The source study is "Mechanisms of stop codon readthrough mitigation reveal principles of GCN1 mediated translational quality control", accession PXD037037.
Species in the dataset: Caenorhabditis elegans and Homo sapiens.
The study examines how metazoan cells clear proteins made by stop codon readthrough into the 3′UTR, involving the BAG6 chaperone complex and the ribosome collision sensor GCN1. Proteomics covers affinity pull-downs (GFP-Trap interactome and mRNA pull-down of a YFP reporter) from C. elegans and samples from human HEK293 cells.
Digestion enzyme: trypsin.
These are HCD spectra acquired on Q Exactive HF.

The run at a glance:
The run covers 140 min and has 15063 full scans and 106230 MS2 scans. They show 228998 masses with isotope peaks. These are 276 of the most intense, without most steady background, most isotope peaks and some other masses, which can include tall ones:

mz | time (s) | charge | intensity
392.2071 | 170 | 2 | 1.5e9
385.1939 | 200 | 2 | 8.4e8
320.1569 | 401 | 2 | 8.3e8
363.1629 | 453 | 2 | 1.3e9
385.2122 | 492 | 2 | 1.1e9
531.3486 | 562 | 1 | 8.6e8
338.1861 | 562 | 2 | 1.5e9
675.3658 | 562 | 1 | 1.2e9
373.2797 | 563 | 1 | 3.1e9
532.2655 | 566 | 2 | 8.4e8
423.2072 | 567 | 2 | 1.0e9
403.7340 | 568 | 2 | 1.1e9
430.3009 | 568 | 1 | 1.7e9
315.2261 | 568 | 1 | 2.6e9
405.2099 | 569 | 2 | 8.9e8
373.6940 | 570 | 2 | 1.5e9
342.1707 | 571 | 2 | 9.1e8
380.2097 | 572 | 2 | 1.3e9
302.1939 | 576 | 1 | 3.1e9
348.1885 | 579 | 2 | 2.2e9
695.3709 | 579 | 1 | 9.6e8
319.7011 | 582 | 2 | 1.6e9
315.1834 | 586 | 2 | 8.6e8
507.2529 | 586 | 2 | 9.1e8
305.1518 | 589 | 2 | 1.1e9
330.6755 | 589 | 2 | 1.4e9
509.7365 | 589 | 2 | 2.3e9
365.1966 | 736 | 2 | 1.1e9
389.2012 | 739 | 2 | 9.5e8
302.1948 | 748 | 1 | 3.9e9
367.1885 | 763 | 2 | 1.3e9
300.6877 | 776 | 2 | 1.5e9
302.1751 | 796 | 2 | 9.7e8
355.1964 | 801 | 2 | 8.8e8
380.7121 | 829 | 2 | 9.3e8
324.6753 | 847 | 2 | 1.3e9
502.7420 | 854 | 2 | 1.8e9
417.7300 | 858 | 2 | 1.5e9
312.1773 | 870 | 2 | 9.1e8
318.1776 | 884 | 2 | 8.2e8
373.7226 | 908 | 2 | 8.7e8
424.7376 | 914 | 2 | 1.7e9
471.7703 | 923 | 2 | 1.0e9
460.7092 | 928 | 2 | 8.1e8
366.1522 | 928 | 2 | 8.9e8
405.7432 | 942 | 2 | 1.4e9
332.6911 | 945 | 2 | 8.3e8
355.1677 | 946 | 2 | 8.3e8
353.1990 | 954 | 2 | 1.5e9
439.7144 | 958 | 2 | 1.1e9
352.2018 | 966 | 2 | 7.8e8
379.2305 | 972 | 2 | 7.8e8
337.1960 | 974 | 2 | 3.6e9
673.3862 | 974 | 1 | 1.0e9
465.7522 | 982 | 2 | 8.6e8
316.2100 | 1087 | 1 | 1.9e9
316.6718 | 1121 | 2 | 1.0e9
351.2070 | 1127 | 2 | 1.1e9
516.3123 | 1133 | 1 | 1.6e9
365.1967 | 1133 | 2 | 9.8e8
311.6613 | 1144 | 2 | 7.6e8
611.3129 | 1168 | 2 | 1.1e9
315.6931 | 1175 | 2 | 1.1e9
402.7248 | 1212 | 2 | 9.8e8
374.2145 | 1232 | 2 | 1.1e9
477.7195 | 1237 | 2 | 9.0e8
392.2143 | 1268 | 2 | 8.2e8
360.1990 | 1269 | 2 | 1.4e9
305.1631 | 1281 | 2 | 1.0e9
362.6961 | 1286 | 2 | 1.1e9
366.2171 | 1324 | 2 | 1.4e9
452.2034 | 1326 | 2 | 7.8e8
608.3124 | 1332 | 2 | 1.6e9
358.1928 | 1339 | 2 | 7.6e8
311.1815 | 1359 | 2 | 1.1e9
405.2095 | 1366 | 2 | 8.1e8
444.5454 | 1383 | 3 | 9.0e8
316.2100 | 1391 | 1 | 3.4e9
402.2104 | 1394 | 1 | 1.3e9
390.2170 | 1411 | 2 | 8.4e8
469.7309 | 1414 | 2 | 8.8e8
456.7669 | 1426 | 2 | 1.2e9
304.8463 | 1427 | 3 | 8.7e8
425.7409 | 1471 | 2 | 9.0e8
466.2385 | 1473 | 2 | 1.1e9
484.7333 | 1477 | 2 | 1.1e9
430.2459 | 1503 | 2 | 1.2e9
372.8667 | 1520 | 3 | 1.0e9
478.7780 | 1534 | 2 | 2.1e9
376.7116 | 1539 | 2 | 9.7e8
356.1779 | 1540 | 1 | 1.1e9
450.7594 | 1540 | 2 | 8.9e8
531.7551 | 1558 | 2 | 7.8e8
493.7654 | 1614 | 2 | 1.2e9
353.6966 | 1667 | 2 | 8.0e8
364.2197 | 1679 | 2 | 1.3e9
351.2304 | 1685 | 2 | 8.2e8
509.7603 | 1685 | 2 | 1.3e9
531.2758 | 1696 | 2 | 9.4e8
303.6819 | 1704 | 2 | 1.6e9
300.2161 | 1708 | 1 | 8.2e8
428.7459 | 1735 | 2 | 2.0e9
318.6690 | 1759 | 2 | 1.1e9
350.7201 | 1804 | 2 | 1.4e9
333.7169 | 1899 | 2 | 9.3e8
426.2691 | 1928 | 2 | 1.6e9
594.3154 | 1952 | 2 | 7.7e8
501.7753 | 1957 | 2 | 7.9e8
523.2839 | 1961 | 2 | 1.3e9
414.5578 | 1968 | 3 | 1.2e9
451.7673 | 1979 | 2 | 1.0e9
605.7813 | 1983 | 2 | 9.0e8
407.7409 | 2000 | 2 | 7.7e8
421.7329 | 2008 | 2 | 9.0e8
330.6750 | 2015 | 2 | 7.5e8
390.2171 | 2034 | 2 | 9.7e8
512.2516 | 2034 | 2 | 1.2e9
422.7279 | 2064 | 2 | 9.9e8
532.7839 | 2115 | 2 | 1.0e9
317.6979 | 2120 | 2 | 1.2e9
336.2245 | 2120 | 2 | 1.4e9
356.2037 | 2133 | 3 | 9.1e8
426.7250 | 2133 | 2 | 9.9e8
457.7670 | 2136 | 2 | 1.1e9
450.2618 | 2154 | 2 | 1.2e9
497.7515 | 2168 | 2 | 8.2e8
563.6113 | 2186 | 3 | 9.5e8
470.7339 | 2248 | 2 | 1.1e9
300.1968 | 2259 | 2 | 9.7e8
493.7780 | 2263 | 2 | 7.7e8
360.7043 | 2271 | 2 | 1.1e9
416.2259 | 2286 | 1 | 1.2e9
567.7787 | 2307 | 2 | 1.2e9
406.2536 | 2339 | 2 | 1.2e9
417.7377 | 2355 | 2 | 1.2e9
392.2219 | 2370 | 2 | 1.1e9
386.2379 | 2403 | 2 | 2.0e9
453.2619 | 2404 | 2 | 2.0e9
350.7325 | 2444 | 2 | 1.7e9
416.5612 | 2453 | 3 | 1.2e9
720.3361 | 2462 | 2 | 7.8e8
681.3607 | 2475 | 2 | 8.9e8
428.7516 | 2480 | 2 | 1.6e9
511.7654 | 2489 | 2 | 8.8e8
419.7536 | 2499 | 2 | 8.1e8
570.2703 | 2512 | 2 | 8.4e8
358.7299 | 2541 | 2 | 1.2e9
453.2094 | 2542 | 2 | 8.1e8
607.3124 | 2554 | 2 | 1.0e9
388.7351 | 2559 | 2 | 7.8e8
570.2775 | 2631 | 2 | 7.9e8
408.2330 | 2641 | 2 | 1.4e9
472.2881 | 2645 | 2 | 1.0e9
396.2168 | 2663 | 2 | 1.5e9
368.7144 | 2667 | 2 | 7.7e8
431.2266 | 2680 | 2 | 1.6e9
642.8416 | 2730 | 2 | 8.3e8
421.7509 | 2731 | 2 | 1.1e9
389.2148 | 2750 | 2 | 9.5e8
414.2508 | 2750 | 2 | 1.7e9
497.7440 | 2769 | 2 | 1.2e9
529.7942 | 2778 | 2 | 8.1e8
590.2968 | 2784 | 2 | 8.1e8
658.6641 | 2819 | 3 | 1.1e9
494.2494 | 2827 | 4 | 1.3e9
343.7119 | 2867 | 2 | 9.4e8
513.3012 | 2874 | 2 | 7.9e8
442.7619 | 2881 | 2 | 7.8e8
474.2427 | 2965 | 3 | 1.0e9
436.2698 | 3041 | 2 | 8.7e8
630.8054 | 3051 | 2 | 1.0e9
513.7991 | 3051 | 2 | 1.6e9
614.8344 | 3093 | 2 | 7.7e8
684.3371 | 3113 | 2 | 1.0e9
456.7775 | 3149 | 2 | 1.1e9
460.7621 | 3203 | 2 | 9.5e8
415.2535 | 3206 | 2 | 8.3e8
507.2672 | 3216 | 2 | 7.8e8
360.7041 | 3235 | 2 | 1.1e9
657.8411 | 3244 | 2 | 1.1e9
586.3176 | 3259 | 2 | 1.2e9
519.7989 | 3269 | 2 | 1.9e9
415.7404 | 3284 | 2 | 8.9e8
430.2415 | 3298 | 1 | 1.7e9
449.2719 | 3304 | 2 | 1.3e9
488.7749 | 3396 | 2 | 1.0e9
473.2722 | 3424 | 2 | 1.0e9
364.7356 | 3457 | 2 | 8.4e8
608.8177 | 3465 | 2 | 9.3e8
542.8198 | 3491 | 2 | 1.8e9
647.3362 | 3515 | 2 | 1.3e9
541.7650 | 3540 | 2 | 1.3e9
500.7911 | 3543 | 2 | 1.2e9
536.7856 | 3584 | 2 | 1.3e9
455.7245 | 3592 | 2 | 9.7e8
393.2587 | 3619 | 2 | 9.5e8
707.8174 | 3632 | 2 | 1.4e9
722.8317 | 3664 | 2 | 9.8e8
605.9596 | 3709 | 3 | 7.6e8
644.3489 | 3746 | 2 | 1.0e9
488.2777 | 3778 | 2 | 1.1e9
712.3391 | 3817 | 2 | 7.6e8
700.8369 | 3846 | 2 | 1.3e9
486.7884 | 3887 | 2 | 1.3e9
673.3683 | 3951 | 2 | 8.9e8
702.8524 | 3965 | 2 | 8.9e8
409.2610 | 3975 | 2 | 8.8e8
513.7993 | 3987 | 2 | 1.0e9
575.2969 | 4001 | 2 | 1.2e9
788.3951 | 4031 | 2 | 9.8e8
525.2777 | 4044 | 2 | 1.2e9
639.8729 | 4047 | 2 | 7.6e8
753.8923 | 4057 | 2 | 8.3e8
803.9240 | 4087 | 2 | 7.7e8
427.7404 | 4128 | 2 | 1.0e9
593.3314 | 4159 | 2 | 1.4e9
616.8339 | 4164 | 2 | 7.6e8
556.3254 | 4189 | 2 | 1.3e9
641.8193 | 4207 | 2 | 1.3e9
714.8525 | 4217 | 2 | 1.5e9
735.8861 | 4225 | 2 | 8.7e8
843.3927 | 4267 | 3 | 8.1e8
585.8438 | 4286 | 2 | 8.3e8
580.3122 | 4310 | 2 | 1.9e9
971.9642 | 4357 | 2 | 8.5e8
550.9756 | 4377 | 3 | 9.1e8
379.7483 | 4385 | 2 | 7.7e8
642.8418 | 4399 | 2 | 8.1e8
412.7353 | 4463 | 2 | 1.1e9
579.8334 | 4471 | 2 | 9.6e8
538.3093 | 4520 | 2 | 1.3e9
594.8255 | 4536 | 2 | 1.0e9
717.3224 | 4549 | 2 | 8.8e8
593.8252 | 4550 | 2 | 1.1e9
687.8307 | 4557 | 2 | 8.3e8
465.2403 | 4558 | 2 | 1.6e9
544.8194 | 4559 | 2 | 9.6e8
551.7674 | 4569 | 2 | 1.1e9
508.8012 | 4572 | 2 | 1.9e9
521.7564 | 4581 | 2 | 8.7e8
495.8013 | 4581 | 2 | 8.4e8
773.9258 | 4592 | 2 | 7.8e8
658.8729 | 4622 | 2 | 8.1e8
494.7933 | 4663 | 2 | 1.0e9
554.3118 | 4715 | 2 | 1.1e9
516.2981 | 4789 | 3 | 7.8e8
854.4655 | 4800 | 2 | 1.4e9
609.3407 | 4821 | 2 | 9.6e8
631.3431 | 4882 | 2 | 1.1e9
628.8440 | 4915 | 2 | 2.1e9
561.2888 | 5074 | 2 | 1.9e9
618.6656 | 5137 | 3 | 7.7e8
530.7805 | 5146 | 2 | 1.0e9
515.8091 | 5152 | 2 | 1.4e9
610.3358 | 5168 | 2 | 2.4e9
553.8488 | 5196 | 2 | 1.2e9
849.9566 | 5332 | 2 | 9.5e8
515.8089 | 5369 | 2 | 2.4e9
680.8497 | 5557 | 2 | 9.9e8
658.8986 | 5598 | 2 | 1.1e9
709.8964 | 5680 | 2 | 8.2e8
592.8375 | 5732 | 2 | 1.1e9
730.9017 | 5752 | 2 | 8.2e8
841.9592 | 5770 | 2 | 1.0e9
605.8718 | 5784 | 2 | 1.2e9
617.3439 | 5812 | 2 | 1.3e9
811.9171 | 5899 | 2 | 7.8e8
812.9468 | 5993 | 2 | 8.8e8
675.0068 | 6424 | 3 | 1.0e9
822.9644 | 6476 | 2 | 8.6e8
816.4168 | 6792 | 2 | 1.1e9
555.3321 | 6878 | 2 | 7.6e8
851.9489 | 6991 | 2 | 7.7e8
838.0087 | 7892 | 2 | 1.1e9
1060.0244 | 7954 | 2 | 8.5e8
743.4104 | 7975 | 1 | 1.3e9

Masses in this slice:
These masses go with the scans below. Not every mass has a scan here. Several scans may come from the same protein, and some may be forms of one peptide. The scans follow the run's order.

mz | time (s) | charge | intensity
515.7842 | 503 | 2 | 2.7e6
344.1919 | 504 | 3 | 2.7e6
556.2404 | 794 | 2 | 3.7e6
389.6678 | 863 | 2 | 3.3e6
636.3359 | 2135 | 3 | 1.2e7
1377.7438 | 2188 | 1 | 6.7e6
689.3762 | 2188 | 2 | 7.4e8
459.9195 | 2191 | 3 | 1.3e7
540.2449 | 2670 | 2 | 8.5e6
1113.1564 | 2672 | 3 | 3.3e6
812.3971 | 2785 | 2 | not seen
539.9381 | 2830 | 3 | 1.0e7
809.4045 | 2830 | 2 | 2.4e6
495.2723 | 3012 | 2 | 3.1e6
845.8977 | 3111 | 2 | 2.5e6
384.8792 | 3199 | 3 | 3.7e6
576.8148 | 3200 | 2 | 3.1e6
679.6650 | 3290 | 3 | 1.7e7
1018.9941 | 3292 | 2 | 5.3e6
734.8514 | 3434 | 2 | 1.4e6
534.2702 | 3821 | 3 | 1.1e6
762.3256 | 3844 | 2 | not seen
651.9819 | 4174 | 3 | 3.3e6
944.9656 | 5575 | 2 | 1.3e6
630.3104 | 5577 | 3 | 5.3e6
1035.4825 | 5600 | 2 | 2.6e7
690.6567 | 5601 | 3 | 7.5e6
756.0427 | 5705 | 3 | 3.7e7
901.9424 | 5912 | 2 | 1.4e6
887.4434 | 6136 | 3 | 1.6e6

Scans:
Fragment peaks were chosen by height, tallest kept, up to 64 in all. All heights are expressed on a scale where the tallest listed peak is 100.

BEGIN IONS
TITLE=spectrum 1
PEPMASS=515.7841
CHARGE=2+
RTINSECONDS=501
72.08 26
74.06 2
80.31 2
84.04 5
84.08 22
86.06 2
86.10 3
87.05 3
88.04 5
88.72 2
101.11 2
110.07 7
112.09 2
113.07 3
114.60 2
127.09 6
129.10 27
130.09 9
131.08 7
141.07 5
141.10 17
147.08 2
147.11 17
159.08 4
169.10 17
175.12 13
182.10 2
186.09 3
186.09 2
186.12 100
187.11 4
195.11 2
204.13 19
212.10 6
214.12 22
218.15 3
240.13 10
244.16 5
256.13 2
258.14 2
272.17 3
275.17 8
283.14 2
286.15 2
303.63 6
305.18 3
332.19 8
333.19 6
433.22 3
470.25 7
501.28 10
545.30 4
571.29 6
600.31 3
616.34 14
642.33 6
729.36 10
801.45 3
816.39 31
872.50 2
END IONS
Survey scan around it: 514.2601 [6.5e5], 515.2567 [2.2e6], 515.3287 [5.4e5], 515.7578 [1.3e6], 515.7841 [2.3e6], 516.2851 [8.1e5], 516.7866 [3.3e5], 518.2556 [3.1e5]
Peak identities:
- 147.11: y1
- 204.13: y2
- 275.17: y3
- 332.19: y4
- 545.30: y6
- 616.34: y7
- 801.45: y8
- 159.08: b2
- 600.31: b6
- 129.10: y1-H2O
- 130.09: y1-NH3
- 186.12: y2-H2O
- 187.11: y2-NH3
- 258.14: y3-NH3
- 141.07: b2-H2O
- 212.10: b3-H2O
- 131.08: a2
- 186.09: internal GAG
- 72.08: immonium V
- 74.06: immonium T
- 84.08: immonium K-NH3
- 87.05: immonium N
- 101.11: immonium K
Putative peptide: GTAK[Carbamidomethyl]ANVGAGK 90%
From: Small ribosomal subunit protein eS24 (RPS24, P62847, Homo sapiens)

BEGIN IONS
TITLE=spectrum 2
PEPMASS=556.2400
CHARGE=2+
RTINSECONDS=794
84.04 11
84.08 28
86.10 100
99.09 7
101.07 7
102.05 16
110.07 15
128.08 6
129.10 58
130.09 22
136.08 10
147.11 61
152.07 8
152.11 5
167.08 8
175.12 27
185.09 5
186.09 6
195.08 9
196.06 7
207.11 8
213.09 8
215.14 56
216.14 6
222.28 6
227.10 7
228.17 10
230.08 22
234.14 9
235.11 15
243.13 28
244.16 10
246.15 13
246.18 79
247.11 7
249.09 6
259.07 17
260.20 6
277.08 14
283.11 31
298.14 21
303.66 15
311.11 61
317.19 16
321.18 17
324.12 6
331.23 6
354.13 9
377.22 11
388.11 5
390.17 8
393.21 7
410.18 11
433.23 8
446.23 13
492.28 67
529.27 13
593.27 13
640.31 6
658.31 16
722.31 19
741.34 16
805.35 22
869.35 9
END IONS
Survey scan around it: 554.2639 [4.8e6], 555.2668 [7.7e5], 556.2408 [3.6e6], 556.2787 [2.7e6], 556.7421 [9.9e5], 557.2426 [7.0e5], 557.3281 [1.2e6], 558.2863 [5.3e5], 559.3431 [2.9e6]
Peak identities:
- 175.12: y1
- 246.15: y2
- 317.19: y3
- 446.23: y4
- 593.27: y5
- 722.31: y6
- 869.35: y7
- 243.13: b2
- 390.17: b3
- 529.27: y5-CH4SO
- 658.31: y6-CH4SO
- 805.35: y7-CH4SO
- 215.14: a2
- 84.04: immonium E-H2O
- 86.10: immonium L/I
- 102.05: immonium E
Putative peptide: LEM[Oxidation]EM[Oxidation]EAAR 99%
From: Non-POU domain-containing octamer-binding protein (NONO, Q15233, Homo sapiens)

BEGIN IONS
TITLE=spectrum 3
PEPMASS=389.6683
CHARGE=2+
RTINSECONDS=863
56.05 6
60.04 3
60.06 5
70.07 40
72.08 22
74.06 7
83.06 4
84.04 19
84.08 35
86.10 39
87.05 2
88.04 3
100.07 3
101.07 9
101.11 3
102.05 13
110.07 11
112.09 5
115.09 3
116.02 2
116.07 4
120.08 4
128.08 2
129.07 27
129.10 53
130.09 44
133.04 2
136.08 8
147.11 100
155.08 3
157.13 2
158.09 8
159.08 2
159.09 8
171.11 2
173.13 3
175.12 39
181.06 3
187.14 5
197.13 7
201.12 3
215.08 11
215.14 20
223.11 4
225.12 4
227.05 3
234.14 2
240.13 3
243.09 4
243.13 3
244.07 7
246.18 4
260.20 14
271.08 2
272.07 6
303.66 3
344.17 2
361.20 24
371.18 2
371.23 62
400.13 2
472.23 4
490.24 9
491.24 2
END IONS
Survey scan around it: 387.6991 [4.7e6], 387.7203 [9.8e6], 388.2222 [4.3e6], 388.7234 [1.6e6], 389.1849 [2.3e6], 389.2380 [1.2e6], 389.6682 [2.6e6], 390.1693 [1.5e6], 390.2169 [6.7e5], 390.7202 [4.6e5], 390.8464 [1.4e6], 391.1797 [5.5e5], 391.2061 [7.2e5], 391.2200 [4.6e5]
Peak identities: none made
Putative peptide: not identified

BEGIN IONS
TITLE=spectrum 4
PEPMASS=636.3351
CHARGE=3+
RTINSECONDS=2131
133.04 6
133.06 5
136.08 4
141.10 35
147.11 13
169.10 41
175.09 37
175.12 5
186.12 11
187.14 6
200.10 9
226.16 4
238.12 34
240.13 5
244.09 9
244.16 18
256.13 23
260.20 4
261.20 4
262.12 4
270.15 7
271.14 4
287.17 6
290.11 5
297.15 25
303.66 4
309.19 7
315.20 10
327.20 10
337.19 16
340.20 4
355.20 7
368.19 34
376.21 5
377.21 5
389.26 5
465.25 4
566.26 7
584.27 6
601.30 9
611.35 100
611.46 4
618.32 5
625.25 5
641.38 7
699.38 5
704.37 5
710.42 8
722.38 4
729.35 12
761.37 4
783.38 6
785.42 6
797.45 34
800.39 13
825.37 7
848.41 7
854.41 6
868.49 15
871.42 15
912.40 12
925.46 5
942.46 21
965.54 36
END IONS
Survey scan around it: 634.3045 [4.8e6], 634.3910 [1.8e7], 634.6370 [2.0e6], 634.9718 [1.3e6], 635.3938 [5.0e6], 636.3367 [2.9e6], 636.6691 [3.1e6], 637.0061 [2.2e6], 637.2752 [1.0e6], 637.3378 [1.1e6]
Peak identities:
- 147.11: y1
- 244.16: y2
- 315.20: y3
- 611.35: y6
- 710.42: y7
- 797.45: y8
- 868.49: y9
- 965.54: y10
- 244.09: b2
- 729.35: b6
- 800.39: b7
- 871.42: b8
- 942.46: b9
- 226.16: y2-H2O
- 584.27: b5-NH3
- 141.10: internal AP-CO
- 169.10: internal AP
- 200.10: internal AQ
- 238.12: internal PAS-H2O
- 240.13: internal AAP
- 256.13: internal PAS
- 287.17: internal TK[Carbamidomethyl]
- 297.15: internal PAQ
- 355.20: internal PASV
- 368.19: internal PAQA
- 465.25: internal PAQAP
Putative peptide: DQTK[Carbamidomethyl]AQAAAPASVPAQAPK 70%; else another sequence or form 30%
From: Large ribosomal subunit protein eL29 (RPL29, P47914, Homo sapiens), if the peptide is right

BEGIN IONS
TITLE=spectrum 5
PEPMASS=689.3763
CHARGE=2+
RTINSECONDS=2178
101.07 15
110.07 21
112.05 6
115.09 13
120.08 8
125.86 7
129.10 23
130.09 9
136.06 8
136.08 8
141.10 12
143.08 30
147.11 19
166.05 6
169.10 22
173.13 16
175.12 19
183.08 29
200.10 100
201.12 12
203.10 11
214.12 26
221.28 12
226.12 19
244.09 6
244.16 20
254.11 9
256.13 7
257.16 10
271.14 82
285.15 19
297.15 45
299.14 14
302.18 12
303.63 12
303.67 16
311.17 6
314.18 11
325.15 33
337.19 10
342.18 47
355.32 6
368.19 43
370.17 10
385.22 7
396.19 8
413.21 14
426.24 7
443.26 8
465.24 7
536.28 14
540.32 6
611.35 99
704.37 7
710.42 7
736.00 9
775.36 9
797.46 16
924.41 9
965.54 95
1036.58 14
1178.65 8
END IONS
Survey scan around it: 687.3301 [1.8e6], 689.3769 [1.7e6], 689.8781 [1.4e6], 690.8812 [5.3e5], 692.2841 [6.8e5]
Peak identities:
- 147.11: y1
- 244.16: y2
- 443.26: y4
- 611.35: y6
- 710.42: y7
- 965.54: y10
- 1036.58: y11
- 1178.65: y13
- 200.10: b2
- 271.14: b3
- 342.18: b4
- 413.21: b5
- 129.10: y1-H2O
- 130.09: y1-NH3
- 426.24: y4-NH3
- 183.08: b2-NH3
- 254.11: b3-NH3
- 325.15: b4-NH3
- 396.19: b5-NH3
- 314.18: a4
- 385.22: a5
- 115.09: internal AA-CO
- 141.10: internal AP-CO
- 143.08: internal AA
- 169.10: internal AP
- 214.12: internal AAA
- 256.13: internal PAS
- 297.15: internal PAQ
- 368.19: internal PAQA
- 465.24: internal PAQAP
- 101.07: immonium Q
Putative peptide: AQAAAPASVPAQAPK 99%
From: Large ribosomal subunit protein eL29 (RPL29, P47914, Homo sapiens)

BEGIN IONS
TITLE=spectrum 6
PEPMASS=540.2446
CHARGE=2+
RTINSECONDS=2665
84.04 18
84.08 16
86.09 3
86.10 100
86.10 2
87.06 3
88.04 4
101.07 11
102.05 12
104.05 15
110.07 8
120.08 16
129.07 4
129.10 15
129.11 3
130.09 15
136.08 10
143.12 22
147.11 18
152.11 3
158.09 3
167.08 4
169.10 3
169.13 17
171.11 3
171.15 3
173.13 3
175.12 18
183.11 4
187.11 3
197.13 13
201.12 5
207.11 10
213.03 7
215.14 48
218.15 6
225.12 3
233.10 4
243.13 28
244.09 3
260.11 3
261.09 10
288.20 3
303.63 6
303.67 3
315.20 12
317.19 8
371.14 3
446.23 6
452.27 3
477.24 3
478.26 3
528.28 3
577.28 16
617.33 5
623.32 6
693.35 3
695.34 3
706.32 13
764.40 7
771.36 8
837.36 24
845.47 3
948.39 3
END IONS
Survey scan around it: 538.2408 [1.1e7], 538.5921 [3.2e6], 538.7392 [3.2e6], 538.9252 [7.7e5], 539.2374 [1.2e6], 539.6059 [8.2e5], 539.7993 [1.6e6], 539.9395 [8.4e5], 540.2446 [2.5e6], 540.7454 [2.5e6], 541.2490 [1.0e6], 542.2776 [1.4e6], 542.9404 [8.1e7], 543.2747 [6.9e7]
Relative to scan 2, this peptide measures about 31.99 Da lighter. Recurring here: scan 2's b2, y1, y3 and y4. Shifted by that mass: that scan's y7 to 837.36.
Peak identities:
- 175.12: y1
- 317.19: y3
- 446.23: y4
- 577.28: y5
- 706.32: y6
- 837.36: y7
- 243.13: b2
- 158.09: y1-NH3
- 948.39: y8-H2O
- 225.12: b2-H2O
- 215.14: a2
- 233.10: internal EM-CO
- 261.09: internal EM
- 84.04: immonium E-H2O
- 86.10: immonium L/I
- 102.05: immonium E
- 104.05: immonium M
- 129.11: immonium R
Putative peptide: LEMEMEAAR 99%
From: Non-POU domain-containing octamer-binding protein (NONO, Q15233, Homo sapiens)

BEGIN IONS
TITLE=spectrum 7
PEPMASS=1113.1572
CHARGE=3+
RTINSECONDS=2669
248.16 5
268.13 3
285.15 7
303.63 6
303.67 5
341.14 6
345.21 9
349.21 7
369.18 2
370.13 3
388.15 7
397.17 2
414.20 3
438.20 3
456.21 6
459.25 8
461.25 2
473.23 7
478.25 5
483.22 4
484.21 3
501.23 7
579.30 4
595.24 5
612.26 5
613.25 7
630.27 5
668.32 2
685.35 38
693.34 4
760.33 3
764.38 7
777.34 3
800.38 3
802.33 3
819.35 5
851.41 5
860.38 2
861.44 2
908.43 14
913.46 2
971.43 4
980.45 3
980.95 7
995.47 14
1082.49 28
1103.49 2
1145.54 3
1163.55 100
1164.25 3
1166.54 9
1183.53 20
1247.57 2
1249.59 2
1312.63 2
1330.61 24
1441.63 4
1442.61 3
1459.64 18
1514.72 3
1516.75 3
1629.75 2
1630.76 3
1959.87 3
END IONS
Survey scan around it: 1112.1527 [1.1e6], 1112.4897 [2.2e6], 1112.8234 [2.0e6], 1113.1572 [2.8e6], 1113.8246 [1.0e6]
Peak identities: none made
Putative peptide: unidentified

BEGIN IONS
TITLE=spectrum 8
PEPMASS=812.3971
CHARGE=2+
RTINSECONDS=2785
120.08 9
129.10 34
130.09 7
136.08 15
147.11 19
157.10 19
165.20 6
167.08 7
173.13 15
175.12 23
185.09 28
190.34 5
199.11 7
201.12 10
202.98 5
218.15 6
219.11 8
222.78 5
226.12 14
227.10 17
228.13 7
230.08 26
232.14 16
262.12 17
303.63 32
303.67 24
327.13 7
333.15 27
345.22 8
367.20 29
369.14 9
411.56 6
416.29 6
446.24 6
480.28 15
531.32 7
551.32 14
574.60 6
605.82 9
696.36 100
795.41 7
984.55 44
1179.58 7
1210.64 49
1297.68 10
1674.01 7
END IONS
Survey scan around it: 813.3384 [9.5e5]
Peak identities:
- 175.12: y1
- 416.29: y3
- 531.32: y4
- 984.55: y8
- 1210.64: y10
- 605.82: y10(2+)
- 1297.68: y11
- 230.08: b2
- 327.13: b3
Putative peptide: DNPSPEPQLDDIKR 99%
From: ELL-associated factor 1 (EAF1, Q96JC9, Homo sapiens)

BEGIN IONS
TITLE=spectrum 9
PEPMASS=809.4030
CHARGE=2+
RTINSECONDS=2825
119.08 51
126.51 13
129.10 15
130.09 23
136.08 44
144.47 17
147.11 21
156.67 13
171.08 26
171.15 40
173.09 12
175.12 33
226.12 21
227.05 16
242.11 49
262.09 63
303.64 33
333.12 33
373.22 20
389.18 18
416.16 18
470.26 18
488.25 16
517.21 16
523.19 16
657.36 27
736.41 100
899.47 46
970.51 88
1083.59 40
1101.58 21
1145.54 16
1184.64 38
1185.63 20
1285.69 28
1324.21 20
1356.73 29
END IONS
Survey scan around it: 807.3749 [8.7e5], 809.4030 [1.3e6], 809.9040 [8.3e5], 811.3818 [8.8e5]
Peak identities:
- 175.12: y1
- 736.41: y6
- 899.47: y7
- 970.51: y8
- 1083.59: y9
- 1184.64: y10
- 1285.69: y11
- 1356.73: y12
- 262.09: b2
- 333.12: b3
- 416.16: b4-H2O
- 517.21: b5-H2O
- 173.09: internal AT
- 136.08: immonium Y
Putative peptide: TC[Carbamidomethyl]ATTIAYPHEVVR 99%
From: Solute carrier family 25 member 36 (SLC25A36, Q96CQ1, Homo sapiens)

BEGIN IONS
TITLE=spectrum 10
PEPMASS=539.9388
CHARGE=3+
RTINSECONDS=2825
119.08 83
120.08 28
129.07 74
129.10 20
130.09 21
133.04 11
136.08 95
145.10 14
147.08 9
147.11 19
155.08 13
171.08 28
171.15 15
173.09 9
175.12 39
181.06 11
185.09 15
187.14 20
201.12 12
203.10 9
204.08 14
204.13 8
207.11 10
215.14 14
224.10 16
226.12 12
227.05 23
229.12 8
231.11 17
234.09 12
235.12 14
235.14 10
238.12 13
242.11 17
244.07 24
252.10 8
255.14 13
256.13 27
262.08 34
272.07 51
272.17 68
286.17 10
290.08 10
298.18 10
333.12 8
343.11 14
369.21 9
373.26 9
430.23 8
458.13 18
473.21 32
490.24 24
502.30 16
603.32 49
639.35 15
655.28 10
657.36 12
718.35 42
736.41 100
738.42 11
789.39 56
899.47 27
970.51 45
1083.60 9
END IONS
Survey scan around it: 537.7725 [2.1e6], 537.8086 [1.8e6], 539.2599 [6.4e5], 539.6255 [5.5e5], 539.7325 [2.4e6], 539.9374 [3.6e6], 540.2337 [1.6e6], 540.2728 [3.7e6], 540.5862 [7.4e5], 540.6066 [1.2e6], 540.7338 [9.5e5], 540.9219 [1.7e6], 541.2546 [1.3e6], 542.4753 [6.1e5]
Same neutral mass as scan 9, in a different charge state and at about the same time. Recurring here: scan 9's b2, b3, y1, y6, y7, y8 and y9.
Peak identities:
- 175.12: y1
- 373.26: y3
- 502.30: y4
- 639.35: y5
- 736.41: y6
- 899.47: y7
- 970.51: y8
- 1083.60: y9
- 262.08: b2
- 333.12: b3
- 244.07: b2-H2O
- 234.09: a2
- 286.17: internal TIA
- 133.04: immonium C(cam)
- 136.08: immonium Y
Putative peptide: TC[Carbamidomethyl]ATTIAYPHEVVR 99%
From: Solute carrier family 25 member 36 (SLC25A36, Q96CQ1, Homo sapiens)

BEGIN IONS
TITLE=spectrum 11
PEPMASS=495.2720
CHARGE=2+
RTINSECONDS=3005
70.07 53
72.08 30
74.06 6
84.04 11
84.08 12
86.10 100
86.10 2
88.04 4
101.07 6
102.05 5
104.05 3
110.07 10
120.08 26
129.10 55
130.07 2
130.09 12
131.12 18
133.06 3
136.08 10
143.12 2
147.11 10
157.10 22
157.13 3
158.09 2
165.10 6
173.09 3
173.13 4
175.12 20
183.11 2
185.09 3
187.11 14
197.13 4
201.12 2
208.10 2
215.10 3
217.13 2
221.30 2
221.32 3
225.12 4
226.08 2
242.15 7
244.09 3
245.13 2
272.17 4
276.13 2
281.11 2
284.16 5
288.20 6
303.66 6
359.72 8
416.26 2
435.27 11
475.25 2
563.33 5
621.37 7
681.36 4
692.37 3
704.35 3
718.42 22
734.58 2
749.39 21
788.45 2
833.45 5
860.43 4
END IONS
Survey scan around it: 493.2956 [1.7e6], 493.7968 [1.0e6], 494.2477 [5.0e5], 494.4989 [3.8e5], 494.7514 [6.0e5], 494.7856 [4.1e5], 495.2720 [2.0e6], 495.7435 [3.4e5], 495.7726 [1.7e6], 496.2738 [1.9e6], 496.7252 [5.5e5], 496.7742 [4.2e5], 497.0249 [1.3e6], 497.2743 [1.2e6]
Peak identities:
- 175.12: y1
- 288.20: y2
- 435.27: y3
- 621.37: y4
- 718.42: y5
- 359.72: y5(2+)
- 833.45: y6
- 157.10: b2
- 158.09: y1-NH3
- 129.10: a2
- 187.11: internal VD-CO
- 215.10: internal VD
- 284.16: internal PK[Carboxymethyl]
- 70.07: immonium P
- 72.08: immonium V
- 86.10: immonium L/I
- 88.04: immonium D
- 120.08: immonium F
Putative peptide: GVDPK[Carboxymethyl]FLR 75%; else another sequence or form 25%
From: Large ribosomal subunit protein eL29 (RPL29, P47914, Homo sapiens), if the peptide is right

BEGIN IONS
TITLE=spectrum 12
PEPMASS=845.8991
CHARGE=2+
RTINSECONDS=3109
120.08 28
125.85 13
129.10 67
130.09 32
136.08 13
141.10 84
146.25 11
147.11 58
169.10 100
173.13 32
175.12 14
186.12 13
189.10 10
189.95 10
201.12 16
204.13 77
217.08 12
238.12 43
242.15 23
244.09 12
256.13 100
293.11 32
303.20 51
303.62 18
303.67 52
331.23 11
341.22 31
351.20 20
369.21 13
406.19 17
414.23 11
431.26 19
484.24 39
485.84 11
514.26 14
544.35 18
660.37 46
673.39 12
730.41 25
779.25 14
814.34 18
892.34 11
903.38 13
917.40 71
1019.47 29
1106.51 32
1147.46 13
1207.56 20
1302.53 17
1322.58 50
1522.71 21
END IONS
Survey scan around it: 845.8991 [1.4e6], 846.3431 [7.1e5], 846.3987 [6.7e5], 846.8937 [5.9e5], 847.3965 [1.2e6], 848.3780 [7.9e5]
Peak identities:
- 147.11: y1
- 204.13: y2
- 303.20: y3
- 431.26: y4
- 544.35: y5
- 673.39: y6
- 730.41: y7
- 1019.47: y9
- 1106.51: y10
- 1207.56: y11
- 1322.58: y12
- 1522.71: y14
- 169.10: b2
- 256.13: b3
- 369.21: b4
- 484.24: b5
- 1147.46: b11
- 129.10: y1-H2O
- 130.09: y1-NH3
- 186.12: y2-H2O
- 414.23: y4-NH3
- 238.12: b3-H2O
- 351.20: b4-H2O
- 814.34: b8-H2O
- 141.10: a2
- 341.22: a4
- 173.13: internal SI-CO
- 201.12: internal SI
- 217.08: internal DT
- 242.15: internal LQ
Putative peptide: PASIDTSC[Carbamidomethyl]EGELQVGK 99%
From: ELL-associated factor 1 (EAF1, Q96JC9, Homo sapiens)

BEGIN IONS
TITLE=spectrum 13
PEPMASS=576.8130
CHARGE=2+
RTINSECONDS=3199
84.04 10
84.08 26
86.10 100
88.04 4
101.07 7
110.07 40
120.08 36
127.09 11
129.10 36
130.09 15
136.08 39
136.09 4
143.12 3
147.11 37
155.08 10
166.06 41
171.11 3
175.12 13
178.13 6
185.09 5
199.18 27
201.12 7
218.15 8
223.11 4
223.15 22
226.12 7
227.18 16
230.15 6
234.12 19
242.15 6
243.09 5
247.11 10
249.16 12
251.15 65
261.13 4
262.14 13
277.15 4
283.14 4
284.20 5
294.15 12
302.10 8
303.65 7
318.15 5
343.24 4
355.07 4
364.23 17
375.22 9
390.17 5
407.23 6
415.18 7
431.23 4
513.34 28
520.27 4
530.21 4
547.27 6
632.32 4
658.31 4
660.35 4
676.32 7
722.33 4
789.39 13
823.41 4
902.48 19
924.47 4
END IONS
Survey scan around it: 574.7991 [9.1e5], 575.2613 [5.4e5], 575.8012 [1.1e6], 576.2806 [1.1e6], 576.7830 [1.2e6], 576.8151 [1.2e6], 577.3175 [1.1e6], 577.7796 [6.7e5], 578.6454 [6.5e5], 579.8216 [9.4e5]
Peak identities:
- 147.11: y1
- 262.14: y2
- 375.22: y3
- 547.27: y5
- 676.32: y6
- 789.39: y7
- 902.48: y8
- 520.27: y9(2+)
- 251.15: b2
- 364.23: b3
- 129.10: y1-H2O
- 130.09: y1-NH3
- 658.31: y6-H2O
- 223.15: a2
- 199.18: internal LL-CO
- 227.18: internal LL
- 302.10: internal EGD
- 415.18: internal LEGD
- 84.04: immonium E-H2O
- 84.08: immonium K-NH3
- 86.10: immonium L/I
- 88.04: immonium D
- 110.07: immonium H
Putative peptide: IHLLEGDLDK 99%
From: BBSome complex member BBS4 (BBS4, Q96RK4, Homo sapiens)

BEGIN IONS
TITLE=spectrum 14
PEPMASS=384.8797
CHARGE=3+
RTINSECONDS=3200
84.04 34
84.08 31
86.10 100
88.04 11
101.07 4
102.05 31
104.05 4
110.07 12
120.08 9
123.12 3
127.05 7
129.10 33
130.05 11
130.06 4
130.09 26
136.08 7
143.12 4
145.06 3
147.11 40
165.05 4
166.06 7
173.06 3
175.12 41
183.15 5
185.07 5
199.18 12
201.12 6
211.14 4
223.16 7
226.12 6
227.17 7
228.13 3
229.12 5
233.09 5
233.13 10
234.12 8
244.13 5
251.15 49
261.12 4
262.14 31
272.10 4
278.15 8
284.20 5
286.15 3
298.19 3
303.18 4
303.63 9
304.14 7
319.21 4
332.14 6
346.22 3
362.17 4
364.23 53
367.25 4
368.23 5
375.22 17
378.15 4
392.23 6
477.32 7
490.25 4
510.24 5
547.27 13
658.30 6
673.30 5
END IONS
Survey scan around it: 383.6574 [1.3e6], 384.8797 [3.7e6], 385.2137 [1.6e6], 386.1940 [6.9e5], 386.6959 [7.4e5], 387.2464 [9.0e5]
The same neutral mass as scan 13, at another charge and at about the same time. The peaks in common include that scan's b2, b3, y1, y2, y3 and y5.
Peak identities:
- 147.11: y1
- 262.14: y2
- 375.22: y3
- 490.25: y4
- 547.27: y5
- 251.15: b2
- 364.23: b3
- 477.32: b4
- 129.10: y1-H2O
- 130.09: y1-NH3
- 244.13: y2-H2O
- 658.30: y6-H2O
- 346.22: b3-H2O
- 223.16: a2
- 145.06: internal GD-CO
- 173.06: internal GD
- 199.18: internal LL-CO
- 201.12: internal DL-CO
- 227.17: internal LL
- 229.12: internal DL
- 84.04: immonium E-H2O
- 84.08: immonium K-NH3
- 86.10: immonium L/I
- 88.04: immonium D
- 102.05: immonium E
- 110.07: immonium H
Putative peptide: IHLLEGDLDK 99%
From: BBSome complex member BBS4 (BBS4, Q96RK4, Homo sapiens)

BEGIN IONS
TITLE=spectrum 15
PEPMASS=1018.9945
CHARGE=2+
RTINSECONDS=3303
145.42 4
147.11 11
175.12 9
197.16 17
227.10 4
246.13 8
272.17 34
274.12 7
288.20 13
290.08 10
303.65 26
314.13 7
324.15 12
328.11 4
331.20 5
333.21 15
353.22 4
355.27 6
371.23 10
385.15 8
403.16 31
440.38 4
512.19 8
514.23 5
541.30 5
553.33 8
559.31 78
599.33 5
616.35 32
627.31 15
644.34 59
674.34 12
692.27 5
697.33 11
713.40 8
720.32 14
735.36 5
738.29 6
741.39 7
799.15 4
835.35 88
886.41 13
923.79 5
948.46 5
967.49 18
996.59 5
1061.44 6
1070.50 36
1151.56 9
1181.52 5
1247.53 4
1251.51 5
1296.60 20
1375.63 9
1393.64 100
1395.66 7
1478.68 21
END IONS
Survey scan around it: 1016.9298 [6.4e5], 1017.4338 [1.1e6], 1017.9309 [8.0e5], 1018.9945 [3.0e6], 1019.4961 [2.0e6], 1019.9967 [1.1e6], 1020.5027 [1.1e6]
Peak identities:
- 147.11: y1
- 333.21: y3
- 559.31: y5
- 674.34: y6
- 886.41: y8
- 1070.50: y10
- 1296.60: y12
- 1393.64: y13
- 697.33: y13(2+)
- 371.23: b3
- 644.34: b5
- 741.39: b6
- 967.49: b8
- 1151.56: b10
- 1478.68: b13
- 541.30: y5-H2O
- 1181.52: y11-H2O
- 1375.63: y13-H2O
- 353.22: b3-H2O
- 514.23: b4-NH3
- 627.31: b5-NH3
- 616.35: a5
- 713.40: a6
- 227.10: internal PE
- 246.13: internal C[Carbamidomethyl]L-CO
- 274.12: internal C[Carbamidomethyl]L
- 290.08: internal EC[Carbamidomethyl]
- 314.13: internal EPS
- 324.15: internal PPE
- 385.15: internal LEC[Carbamidomethyl]-H2O
- 403.16: internal LEC[Carbamidomethyl]
- 512.19: internal PSPDD
Putative peptide: KLEC[Carbamidomethyl]LPPEPSPDDPESVK 99%
From: FAS-associated factor 2 (FAF2, Q96CS3, Homo sapiens)

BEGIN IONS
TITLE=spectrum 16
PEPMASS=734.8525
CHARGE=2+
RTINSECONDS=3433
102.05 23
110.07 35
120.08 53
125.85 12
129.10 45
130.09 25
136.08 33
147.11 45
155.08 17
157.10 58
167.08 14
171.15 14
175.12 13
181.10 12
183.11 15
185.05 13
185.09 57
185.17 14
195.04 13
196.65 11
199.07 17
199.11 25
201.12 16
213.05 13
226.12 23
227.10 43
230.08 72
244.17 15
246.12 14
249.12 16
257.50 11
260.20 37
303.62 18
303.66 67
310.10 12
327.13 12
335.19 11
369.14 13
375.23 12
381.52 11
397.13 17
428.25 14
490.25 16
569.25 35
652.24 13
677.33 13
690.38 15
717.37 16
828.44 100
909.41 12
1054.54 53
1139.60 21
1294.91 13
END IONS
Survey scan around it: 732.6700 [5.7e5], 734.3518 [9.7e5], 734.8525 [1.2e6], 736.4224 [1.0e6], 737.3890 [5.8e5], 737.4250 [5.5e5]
Peak identities:
- 147.11: y1
- 260.20: y2
- 490.25: y4
- 828.44: y7
- 1054.54: y9
- 230.08: b2
- 327.13: b3
- 129.10: y1-H2O
- 130.09: y1-NH3
- 213.05: b2-NH3
- 310.10: b3-NH3
- 397.13: b4-NH3
- 569.25: internal PQLDD
- 102.05: immonium E
Putative peptide: DNPSPEPQLDDIK isolated at M+1 99%
From: ELL-associated factor 1 (EAF1, Q96JC9, Homo sapiens)

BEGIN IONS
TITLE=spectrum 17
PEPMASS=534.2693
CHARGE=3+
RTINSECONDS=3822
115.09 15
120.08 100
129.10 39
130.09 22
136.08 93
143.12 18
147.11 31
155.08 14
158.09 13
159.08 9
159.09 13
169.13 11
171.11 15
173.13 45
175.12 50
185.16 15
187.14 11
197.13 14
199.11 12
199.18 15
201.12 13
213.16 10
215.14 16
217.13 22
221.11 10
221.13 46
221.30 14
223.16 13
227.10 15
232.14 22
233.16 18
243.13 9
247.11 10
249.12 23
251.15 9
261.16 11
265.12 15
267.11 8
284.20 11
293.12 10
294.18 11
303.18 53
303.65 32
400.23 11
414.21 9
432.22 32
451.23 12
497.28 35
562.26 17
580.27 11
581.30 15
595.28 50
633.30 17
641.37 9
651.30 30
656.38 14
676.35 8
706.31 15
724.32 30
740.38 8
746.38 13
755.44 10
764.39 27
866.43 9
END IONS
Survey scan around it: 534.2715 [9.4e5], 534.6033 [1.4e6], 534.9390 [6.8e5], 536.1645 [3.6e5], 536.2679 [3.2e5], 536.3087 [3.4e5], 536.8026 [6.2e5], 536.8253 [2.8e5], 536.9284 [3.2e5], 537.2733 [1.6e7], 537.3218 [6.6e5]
Peak identities:
- 175.12: y1
- 232.14: y2
- 303.18: y3
- 432.22: y4
- 595.28: y5
- 724.32: y6
- 451.23: b4
- 580.27: b5
- 651.30: b6
- 764.39: b7
- 158.09: y1-NH3
- 414.21: y4-H2O
- 706.31: y6-H2O
- 562.26: b5-H2O
- 633.30: b6-H2O
- 746.38: b7-H2O
- 136.08: immonium Y
Putative peptide: EALHEALLEYEAGR 99%
From: Steroid hormone receptor ERR1 (ESRRA, P11474, Homo sapiens)

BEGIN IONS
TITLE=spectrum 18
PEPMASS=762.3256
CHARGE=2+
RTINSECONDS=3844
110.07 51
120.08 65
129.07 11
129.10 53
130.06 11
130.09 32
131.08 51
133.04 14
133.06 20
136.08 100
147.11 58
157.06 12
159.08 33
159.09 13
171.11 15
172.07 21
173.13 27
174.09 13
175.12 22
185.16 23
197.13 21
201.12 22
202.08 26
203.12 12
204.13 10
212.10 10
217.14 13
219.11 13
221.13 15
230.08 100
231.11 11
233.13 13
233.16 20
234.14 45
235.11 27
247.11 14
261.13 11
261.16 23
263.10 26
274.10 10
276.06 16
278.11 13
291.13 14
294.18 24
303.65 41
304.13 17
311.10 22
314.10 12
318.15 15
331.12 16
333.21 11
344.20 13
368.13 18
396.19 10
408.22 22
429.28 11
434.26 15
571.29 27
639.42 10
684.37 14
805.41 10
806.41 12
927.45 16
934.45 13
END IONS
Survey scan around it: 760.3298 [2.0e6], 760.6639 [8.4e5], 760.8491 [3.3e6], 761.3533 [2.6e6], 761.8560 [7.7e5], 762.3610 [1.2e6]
Peak identities:
- 147.11: y1
- 294.18: y2
- 408.22: y3
- 571.29: y4
- 684.37: y5
- 927.45: y7
- 159.08: b2
- 274.10: b3
- 129.10: y1-H2O
- 130.09: y1-NH3
- 131.08: a2
- 120.08: immonium F
- 133.04: immonium C(cam)
- 136.08: immonium Y
Putative peptide: SADC[Carbamidomethyl]YNEIYNFK 99%
From: Transmembrane protein 87A (TMEM87A, Q8NBN3, Homo sapiens)

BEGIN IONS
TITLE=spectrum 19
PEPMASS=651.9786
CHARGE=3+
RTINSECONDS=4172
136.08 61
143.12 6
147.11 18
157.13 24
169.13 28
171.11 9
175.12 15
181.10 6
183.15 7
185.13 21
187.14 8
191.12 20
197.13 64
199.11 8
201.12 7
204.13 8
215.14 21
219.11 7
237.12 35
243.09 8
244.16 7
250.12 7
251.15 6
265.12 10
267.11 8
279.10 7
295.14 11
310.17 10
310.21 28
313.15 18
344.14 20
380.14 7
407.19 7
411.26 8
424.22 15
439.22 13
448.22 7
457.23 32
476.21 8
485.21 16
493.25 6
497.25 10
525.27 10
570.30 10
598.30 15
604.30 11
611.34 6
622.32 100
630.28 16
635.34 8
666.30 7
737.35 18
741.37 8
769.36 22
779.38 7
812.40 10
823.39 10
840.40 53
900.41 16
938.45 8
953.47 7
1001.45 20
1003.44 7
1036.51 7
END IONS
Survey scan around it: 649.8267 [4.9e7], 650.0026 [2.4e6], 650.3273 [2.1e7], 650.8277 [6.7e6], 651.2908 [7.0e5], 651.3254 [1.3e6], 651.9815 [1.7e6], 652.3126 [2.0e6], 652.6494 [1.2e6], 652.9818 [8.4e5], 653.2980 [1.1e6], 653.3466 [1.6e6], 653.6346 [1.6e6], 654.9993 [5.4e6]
Peak identities:
- 147.11: y1
- 310.17: y2
- 424.22: y3
- 525.27: y4
- 622.32: y5
- 737.35: y6
- 900.41: y7
- 1001.45: y8
- 219.11: b2
- 485.21: b4
- 598.30: b5
- 769.36: b7
- 840.40: b8
- 953.47: b9
- 407.19: y3-NH3
- 1036.51: b10-H2O
- 191.12: a2
- 570.30: a5
- 741.37: a7
- 812.40: a8
- 143.12: internal LG-CO
- 157.13: internal AL-CO
- 171.11: internal LG
- 181.10: internal PT-H2O
- 185.13: internal AL
- 187.14: internal LT-CO
- 197.13: internal LT-H2O
- 199.11: internal PT
- 215.14: internal LT
- 237.12: internal TY-CO
- 251.15: internal HL
- 265.12: internal TY
- 267.11: internal EH
- 279.10: internal YD
- 295.14: internal PTN-H2O
- 313.15: internal PTN
- 380.14: internal TYD
- 476.21: internal PTNY
- 136.08: immonium Y
Putative peptide: AFEHLGNALTYDPTNYK 99%
From: BBSome complex member BBS4 (BBS4, Q96RK4, Homo sapiens)

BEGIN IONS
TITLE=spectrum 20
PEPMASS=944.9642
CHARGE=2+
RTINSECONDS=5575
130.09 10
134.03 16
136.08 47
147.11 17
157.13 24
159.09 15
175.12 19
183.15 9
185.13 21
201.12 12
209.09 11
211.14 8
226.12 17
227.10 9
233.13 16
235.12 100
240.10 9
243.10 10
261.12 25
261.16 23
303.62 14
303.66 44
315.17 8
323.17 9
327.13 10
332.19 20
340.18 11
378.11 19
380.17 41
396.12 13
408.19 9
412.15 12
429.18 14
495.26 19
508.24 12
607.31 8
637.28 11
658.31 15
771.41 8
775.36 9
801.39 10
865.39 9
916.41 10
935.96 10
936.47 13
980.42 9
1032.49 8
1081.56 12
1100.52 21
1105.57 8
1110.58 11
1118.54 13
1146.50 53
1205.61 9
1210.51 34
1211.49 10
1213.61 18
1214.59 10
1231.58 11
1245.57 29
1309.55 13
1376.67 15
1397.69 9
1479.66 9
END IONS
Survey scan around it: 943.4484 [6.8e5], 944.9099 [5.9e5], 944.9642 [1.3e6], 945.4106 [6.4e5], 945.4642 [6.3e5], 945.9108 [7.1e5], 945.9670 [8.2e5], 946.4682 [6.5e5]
Peak identities:
- 147.11: y1
- 261.16: y2
- 332.19: y3
- 495.26: y4
- 658.31: y5
- 771.41: y6
- 1110.58: y9
- 235.12: b2
- 1118.54: b9
- 130.09: y1-NH3
- 315.17: y3-NH3
- 380.17: b3-H2O
- 1100.52: b9-H2O
- 1213.61: b10-H2O
- 607.31: b10-H2O(2+)
- 1376.67: b11-H2O
- 935.96: parent-H2O(2+)
- 936.47: parent-NH3(2+)
- 340.18: internal PEL
- 408.19: internal PYF
- 136.08: immonium Y
Putative peptide: HPYFYAPELLYYANK 99%
From: Albumin (ALB, P02769, Bos taurus), a common contaminant

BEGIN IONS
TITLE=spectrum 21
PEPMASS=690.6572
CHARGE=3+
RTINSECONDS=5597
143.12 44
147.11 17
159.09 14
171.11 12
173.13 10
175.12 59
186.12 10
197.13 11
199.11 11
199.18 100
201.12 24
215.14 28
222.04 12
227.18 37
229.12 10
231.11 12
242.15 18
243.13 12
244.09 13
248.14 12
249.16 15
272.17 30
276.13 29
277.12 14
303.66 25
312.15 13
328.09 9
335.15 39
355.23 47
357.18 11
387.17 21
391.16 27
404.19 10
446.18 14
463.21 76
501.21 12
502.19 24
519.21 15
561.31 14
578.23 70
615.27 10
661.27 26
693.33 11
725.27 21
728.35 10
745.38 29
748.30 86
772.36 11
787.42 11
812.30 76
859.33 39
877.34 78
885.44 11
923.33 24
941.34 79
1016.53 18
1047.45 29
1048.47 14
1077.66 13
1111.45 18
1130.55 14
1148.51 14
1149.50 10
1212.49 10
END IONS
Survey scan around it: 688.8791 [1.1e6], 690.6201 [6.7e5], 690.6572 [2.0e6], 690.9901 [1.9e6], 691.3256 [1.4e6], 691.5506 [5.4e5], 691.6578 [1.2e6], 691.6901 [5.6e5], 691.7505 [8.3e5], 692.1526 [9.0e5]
Peak identities:
- 175.12: y1
- 335.15: y2
- 463.21: y3
- 578.23: y4
- 725.27: y5
- 812.30: y6
- 941.34: y7
- 1111.45: y9
- 1212.49: y10
- 227.18: b2
- 355.23: b3
- 745.38: b6
- 1016.53: b9
- 446.18: y3-NH3
- 661.27: y5-CH4SO
- 748.30: y6-CH4SO
- 877.34: y7-CH4SO
- 923.33: y7-H2O
- 1047.45: y9-CH4SO
- 199.18: a2
- 143.12: internal GI-CO
- 171.11: internal GI
- 197.13: internal LT-H2O
- 201.12: internal DL-CO
- 215.14: internal LT
- 229.12: internal DL
- 242.15: internal LQ
- 243.13: internal IE
- 244.09: internal QD
- 248.14: internal QF-CO
- 276.13: internal QF
- 357.18: internal QDL
- 391.16: internal FQD
- 404.19: internal QFQ
- 519.21: internal QFQD
Putative peptide: LLQFQDLTGIESM[Oxidation]DQC[Carbamidomethyl]R 99%
From: FAS-associated factor 2 (FAF2, Q96CS3, Homo sapiens)

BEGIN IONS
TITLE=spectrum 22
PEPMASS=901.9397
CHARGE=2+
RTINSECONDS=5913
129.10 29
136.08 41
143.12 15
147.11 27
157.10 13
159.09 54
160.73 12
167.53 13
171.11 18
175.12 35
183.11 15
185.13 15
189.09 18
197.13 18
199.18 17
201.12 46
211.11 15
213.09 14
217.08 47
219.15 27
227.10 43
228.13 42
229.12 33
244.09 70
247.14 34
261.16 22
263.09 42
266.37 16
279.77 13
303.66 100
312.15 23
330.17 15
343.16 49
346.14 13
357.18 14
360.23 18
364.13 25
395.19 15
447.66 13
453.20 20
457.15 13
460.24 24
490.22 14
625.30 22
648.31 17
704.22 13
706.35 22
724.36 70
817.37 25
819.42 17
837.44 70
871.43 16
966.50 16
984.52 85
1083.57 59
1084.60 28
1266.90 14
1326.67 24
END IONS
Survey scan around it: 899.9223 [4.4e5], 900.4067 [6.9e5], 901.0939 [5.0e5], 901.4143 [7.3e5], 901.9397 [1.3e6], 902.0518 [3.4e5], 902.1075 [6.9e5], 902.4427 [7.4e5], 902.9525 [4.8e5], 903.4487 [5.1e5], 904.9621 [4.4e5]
Peak identities:
- 263.09: y2
- 364.13: y3
- 171.11: b2
- 625.30: b6
- 724.36: b7
- 837.44: b8
- 984.52: b9
- 1083.57: b10
- 1326.67: b12
- 706.35: b7-H2O
- 819.42: b8-H2O
- 966.50: b9-H2O
- 143.12: a2
- 312.15: internal TEV-H2O
- 330.17: internal TEV
- 343.16: internal VQD
- 357.18: internal QDL
- 360.23: internal VLF
Putative peptide: GLSHTEVLFVQDLTDE 99%
From: FAS-associated factor 2 (FAF2, Q96CS3, Homo sapiens)

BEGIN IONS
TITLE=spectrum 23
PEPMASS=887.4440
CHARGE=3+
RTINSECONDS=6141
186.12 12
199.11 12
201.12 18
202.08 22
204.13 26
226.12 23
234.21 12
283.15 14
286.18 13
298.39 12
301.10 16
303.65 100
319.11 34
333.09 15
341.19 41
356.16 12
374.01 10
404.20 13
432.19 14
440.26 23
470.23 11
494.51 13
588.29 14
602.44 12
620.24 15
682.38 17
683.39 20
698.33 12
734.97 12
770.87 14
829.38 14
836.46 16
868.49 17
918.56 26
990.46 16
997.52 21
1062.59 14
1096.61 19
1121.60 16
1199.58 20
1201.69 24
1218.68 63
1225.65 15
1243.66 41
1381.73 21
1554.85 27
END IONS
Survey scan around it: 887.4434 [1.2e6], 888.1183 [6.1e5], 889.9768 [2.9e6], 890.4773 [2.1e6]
Peak identities:
- 204.13: y2
- 341.19: y3
- 440.26: y4
- 682.38: y6
- 868.49: y8
- 997.52: y9
- 1096.61: y10
- 1243.66: y11
- 1554.85: y14
- 588.29: b6
- 186.12: y2-H2O
- 1225.65: y11-H2O
- 356.16: b4-H2O
- 470.23: b5-NH3
Putative peptide: ATSNLTQENM[Oxidation]PTLFVESVLEVHGK 90%
From: Cullin-2 (CUL2, Q13617, Homo sapiens)

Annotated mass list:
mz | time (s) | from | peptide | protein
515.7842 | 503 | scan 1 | GTAK[Carbamidomethyl]ANVGAGK | RPS24
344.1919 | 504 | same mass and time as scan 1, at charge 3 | GTAK[Carbamidomethyl]ANVGAGK | RPS24
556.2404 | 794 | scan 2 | LEM[Oxidation]EM[Oxidation]EAAR | NONO
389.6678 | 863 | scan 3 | unknown | -
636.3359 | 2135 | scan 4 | DQTK[Carbamidomethyl]AQAAAPASVPAQAPK (uncertain) | RPL29, if the peptide is right
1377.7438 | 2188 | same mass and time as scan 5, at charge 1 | AQAAAPASVPAQAPK | RPL29
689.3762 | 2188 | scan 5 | AQAAAPASVPAQAPK | RPL29
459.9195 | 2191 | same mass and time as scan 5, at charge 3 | AQAAAPASVPAQAPK | RPL29
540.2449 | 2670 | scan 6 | LEMEMEAAR | NONO
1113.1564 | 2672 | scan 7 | unknown | -
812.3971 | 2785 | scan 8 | DNPSPEPQLDDIKR | EAF1
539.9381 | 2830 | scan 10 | TC[Carbamidomethyl]ATTIAYPHEVVR | SLC25A36
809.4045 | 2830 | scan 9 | TC[Carbamidomethyl]ATTIAYPHEVVR | SLC25A36
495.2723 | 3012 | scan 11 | GVDPK[Carboxymethyl]FLR (uncertain) | RPL29, if the peptide is right
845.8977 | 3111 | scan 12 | PASIDTSC[Carbamidomethyl]EGELQVGK | EAF1
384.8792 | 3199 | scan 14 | IHLLEGDLDK | BBS4
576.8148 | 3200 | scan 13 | IHLLEGDLDK | BBS4
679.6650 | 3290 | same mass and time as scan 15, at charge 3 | KLEC[Carbamidomethyl]LPPEPSPDDPESVK | FAF2
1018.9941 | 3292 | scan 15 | KLEC[Carbamidomethyl]LPPEPSPDDPESVK | FAF2
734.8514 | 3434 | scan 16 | DNPSPEPQLDDIK isolated at M+1 | EAF1
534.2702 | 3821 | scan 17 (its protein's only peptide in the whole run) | EALHEALLEYEAGR | ESRRA (rests on one peptide)
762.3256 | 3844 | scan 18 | SADC[Carbamidomethyl]YNEIYNFK | TMEM87A
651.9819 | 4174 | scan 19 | AFEHLGNALTYDPTNYK | BBS4
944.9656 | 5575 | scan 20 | HPYFYAPELLYYANK | ALB of Bos taurus, a contaminant
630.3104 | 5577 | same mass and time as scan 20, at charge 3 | HPYFYAPELLYYANK | ALB of Bos taurus, a contaminant
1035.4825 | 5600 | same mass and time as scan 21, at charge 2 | LLQFQDLTGIESM[Oxidation]DQC[Carbamidomethyl]R | FAF2
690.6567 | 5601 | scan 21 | LLQFQDLTGIESM[Oxidation]DQC[Carbamidomethyl]R | FAF2
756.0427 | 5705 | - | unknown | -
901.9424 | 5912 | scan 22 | GLSHTEVLFVQDLTDE | FAF2
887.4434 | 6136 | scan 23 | ATSNLTQENM[Oxidation]PTLFVESVLEVHGK | CUL2

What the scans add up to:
- Scans 8, 12 and 16: 3 peptides of ELL-associated factor 1 (EAF1, Q96JC9, Homo sapiens). These scans cover residues 39-54 and 162-175 of its 268 residues.
- Scans 13, 14 and 19: 2 peptides of BBSome complex member BBS4 (BBS4, Q96RK4, Homo sapiens). These scans cover residues 177-186 and 221-237 of its 519 residues.
- Scans 15, 21 and 22: 3 peptides of FAS-associated factor 2 (FAF2, Q96CS3, Homo sapiens). These scans cover residues 17-33, 346-363 and 430-445 of its 445 residues.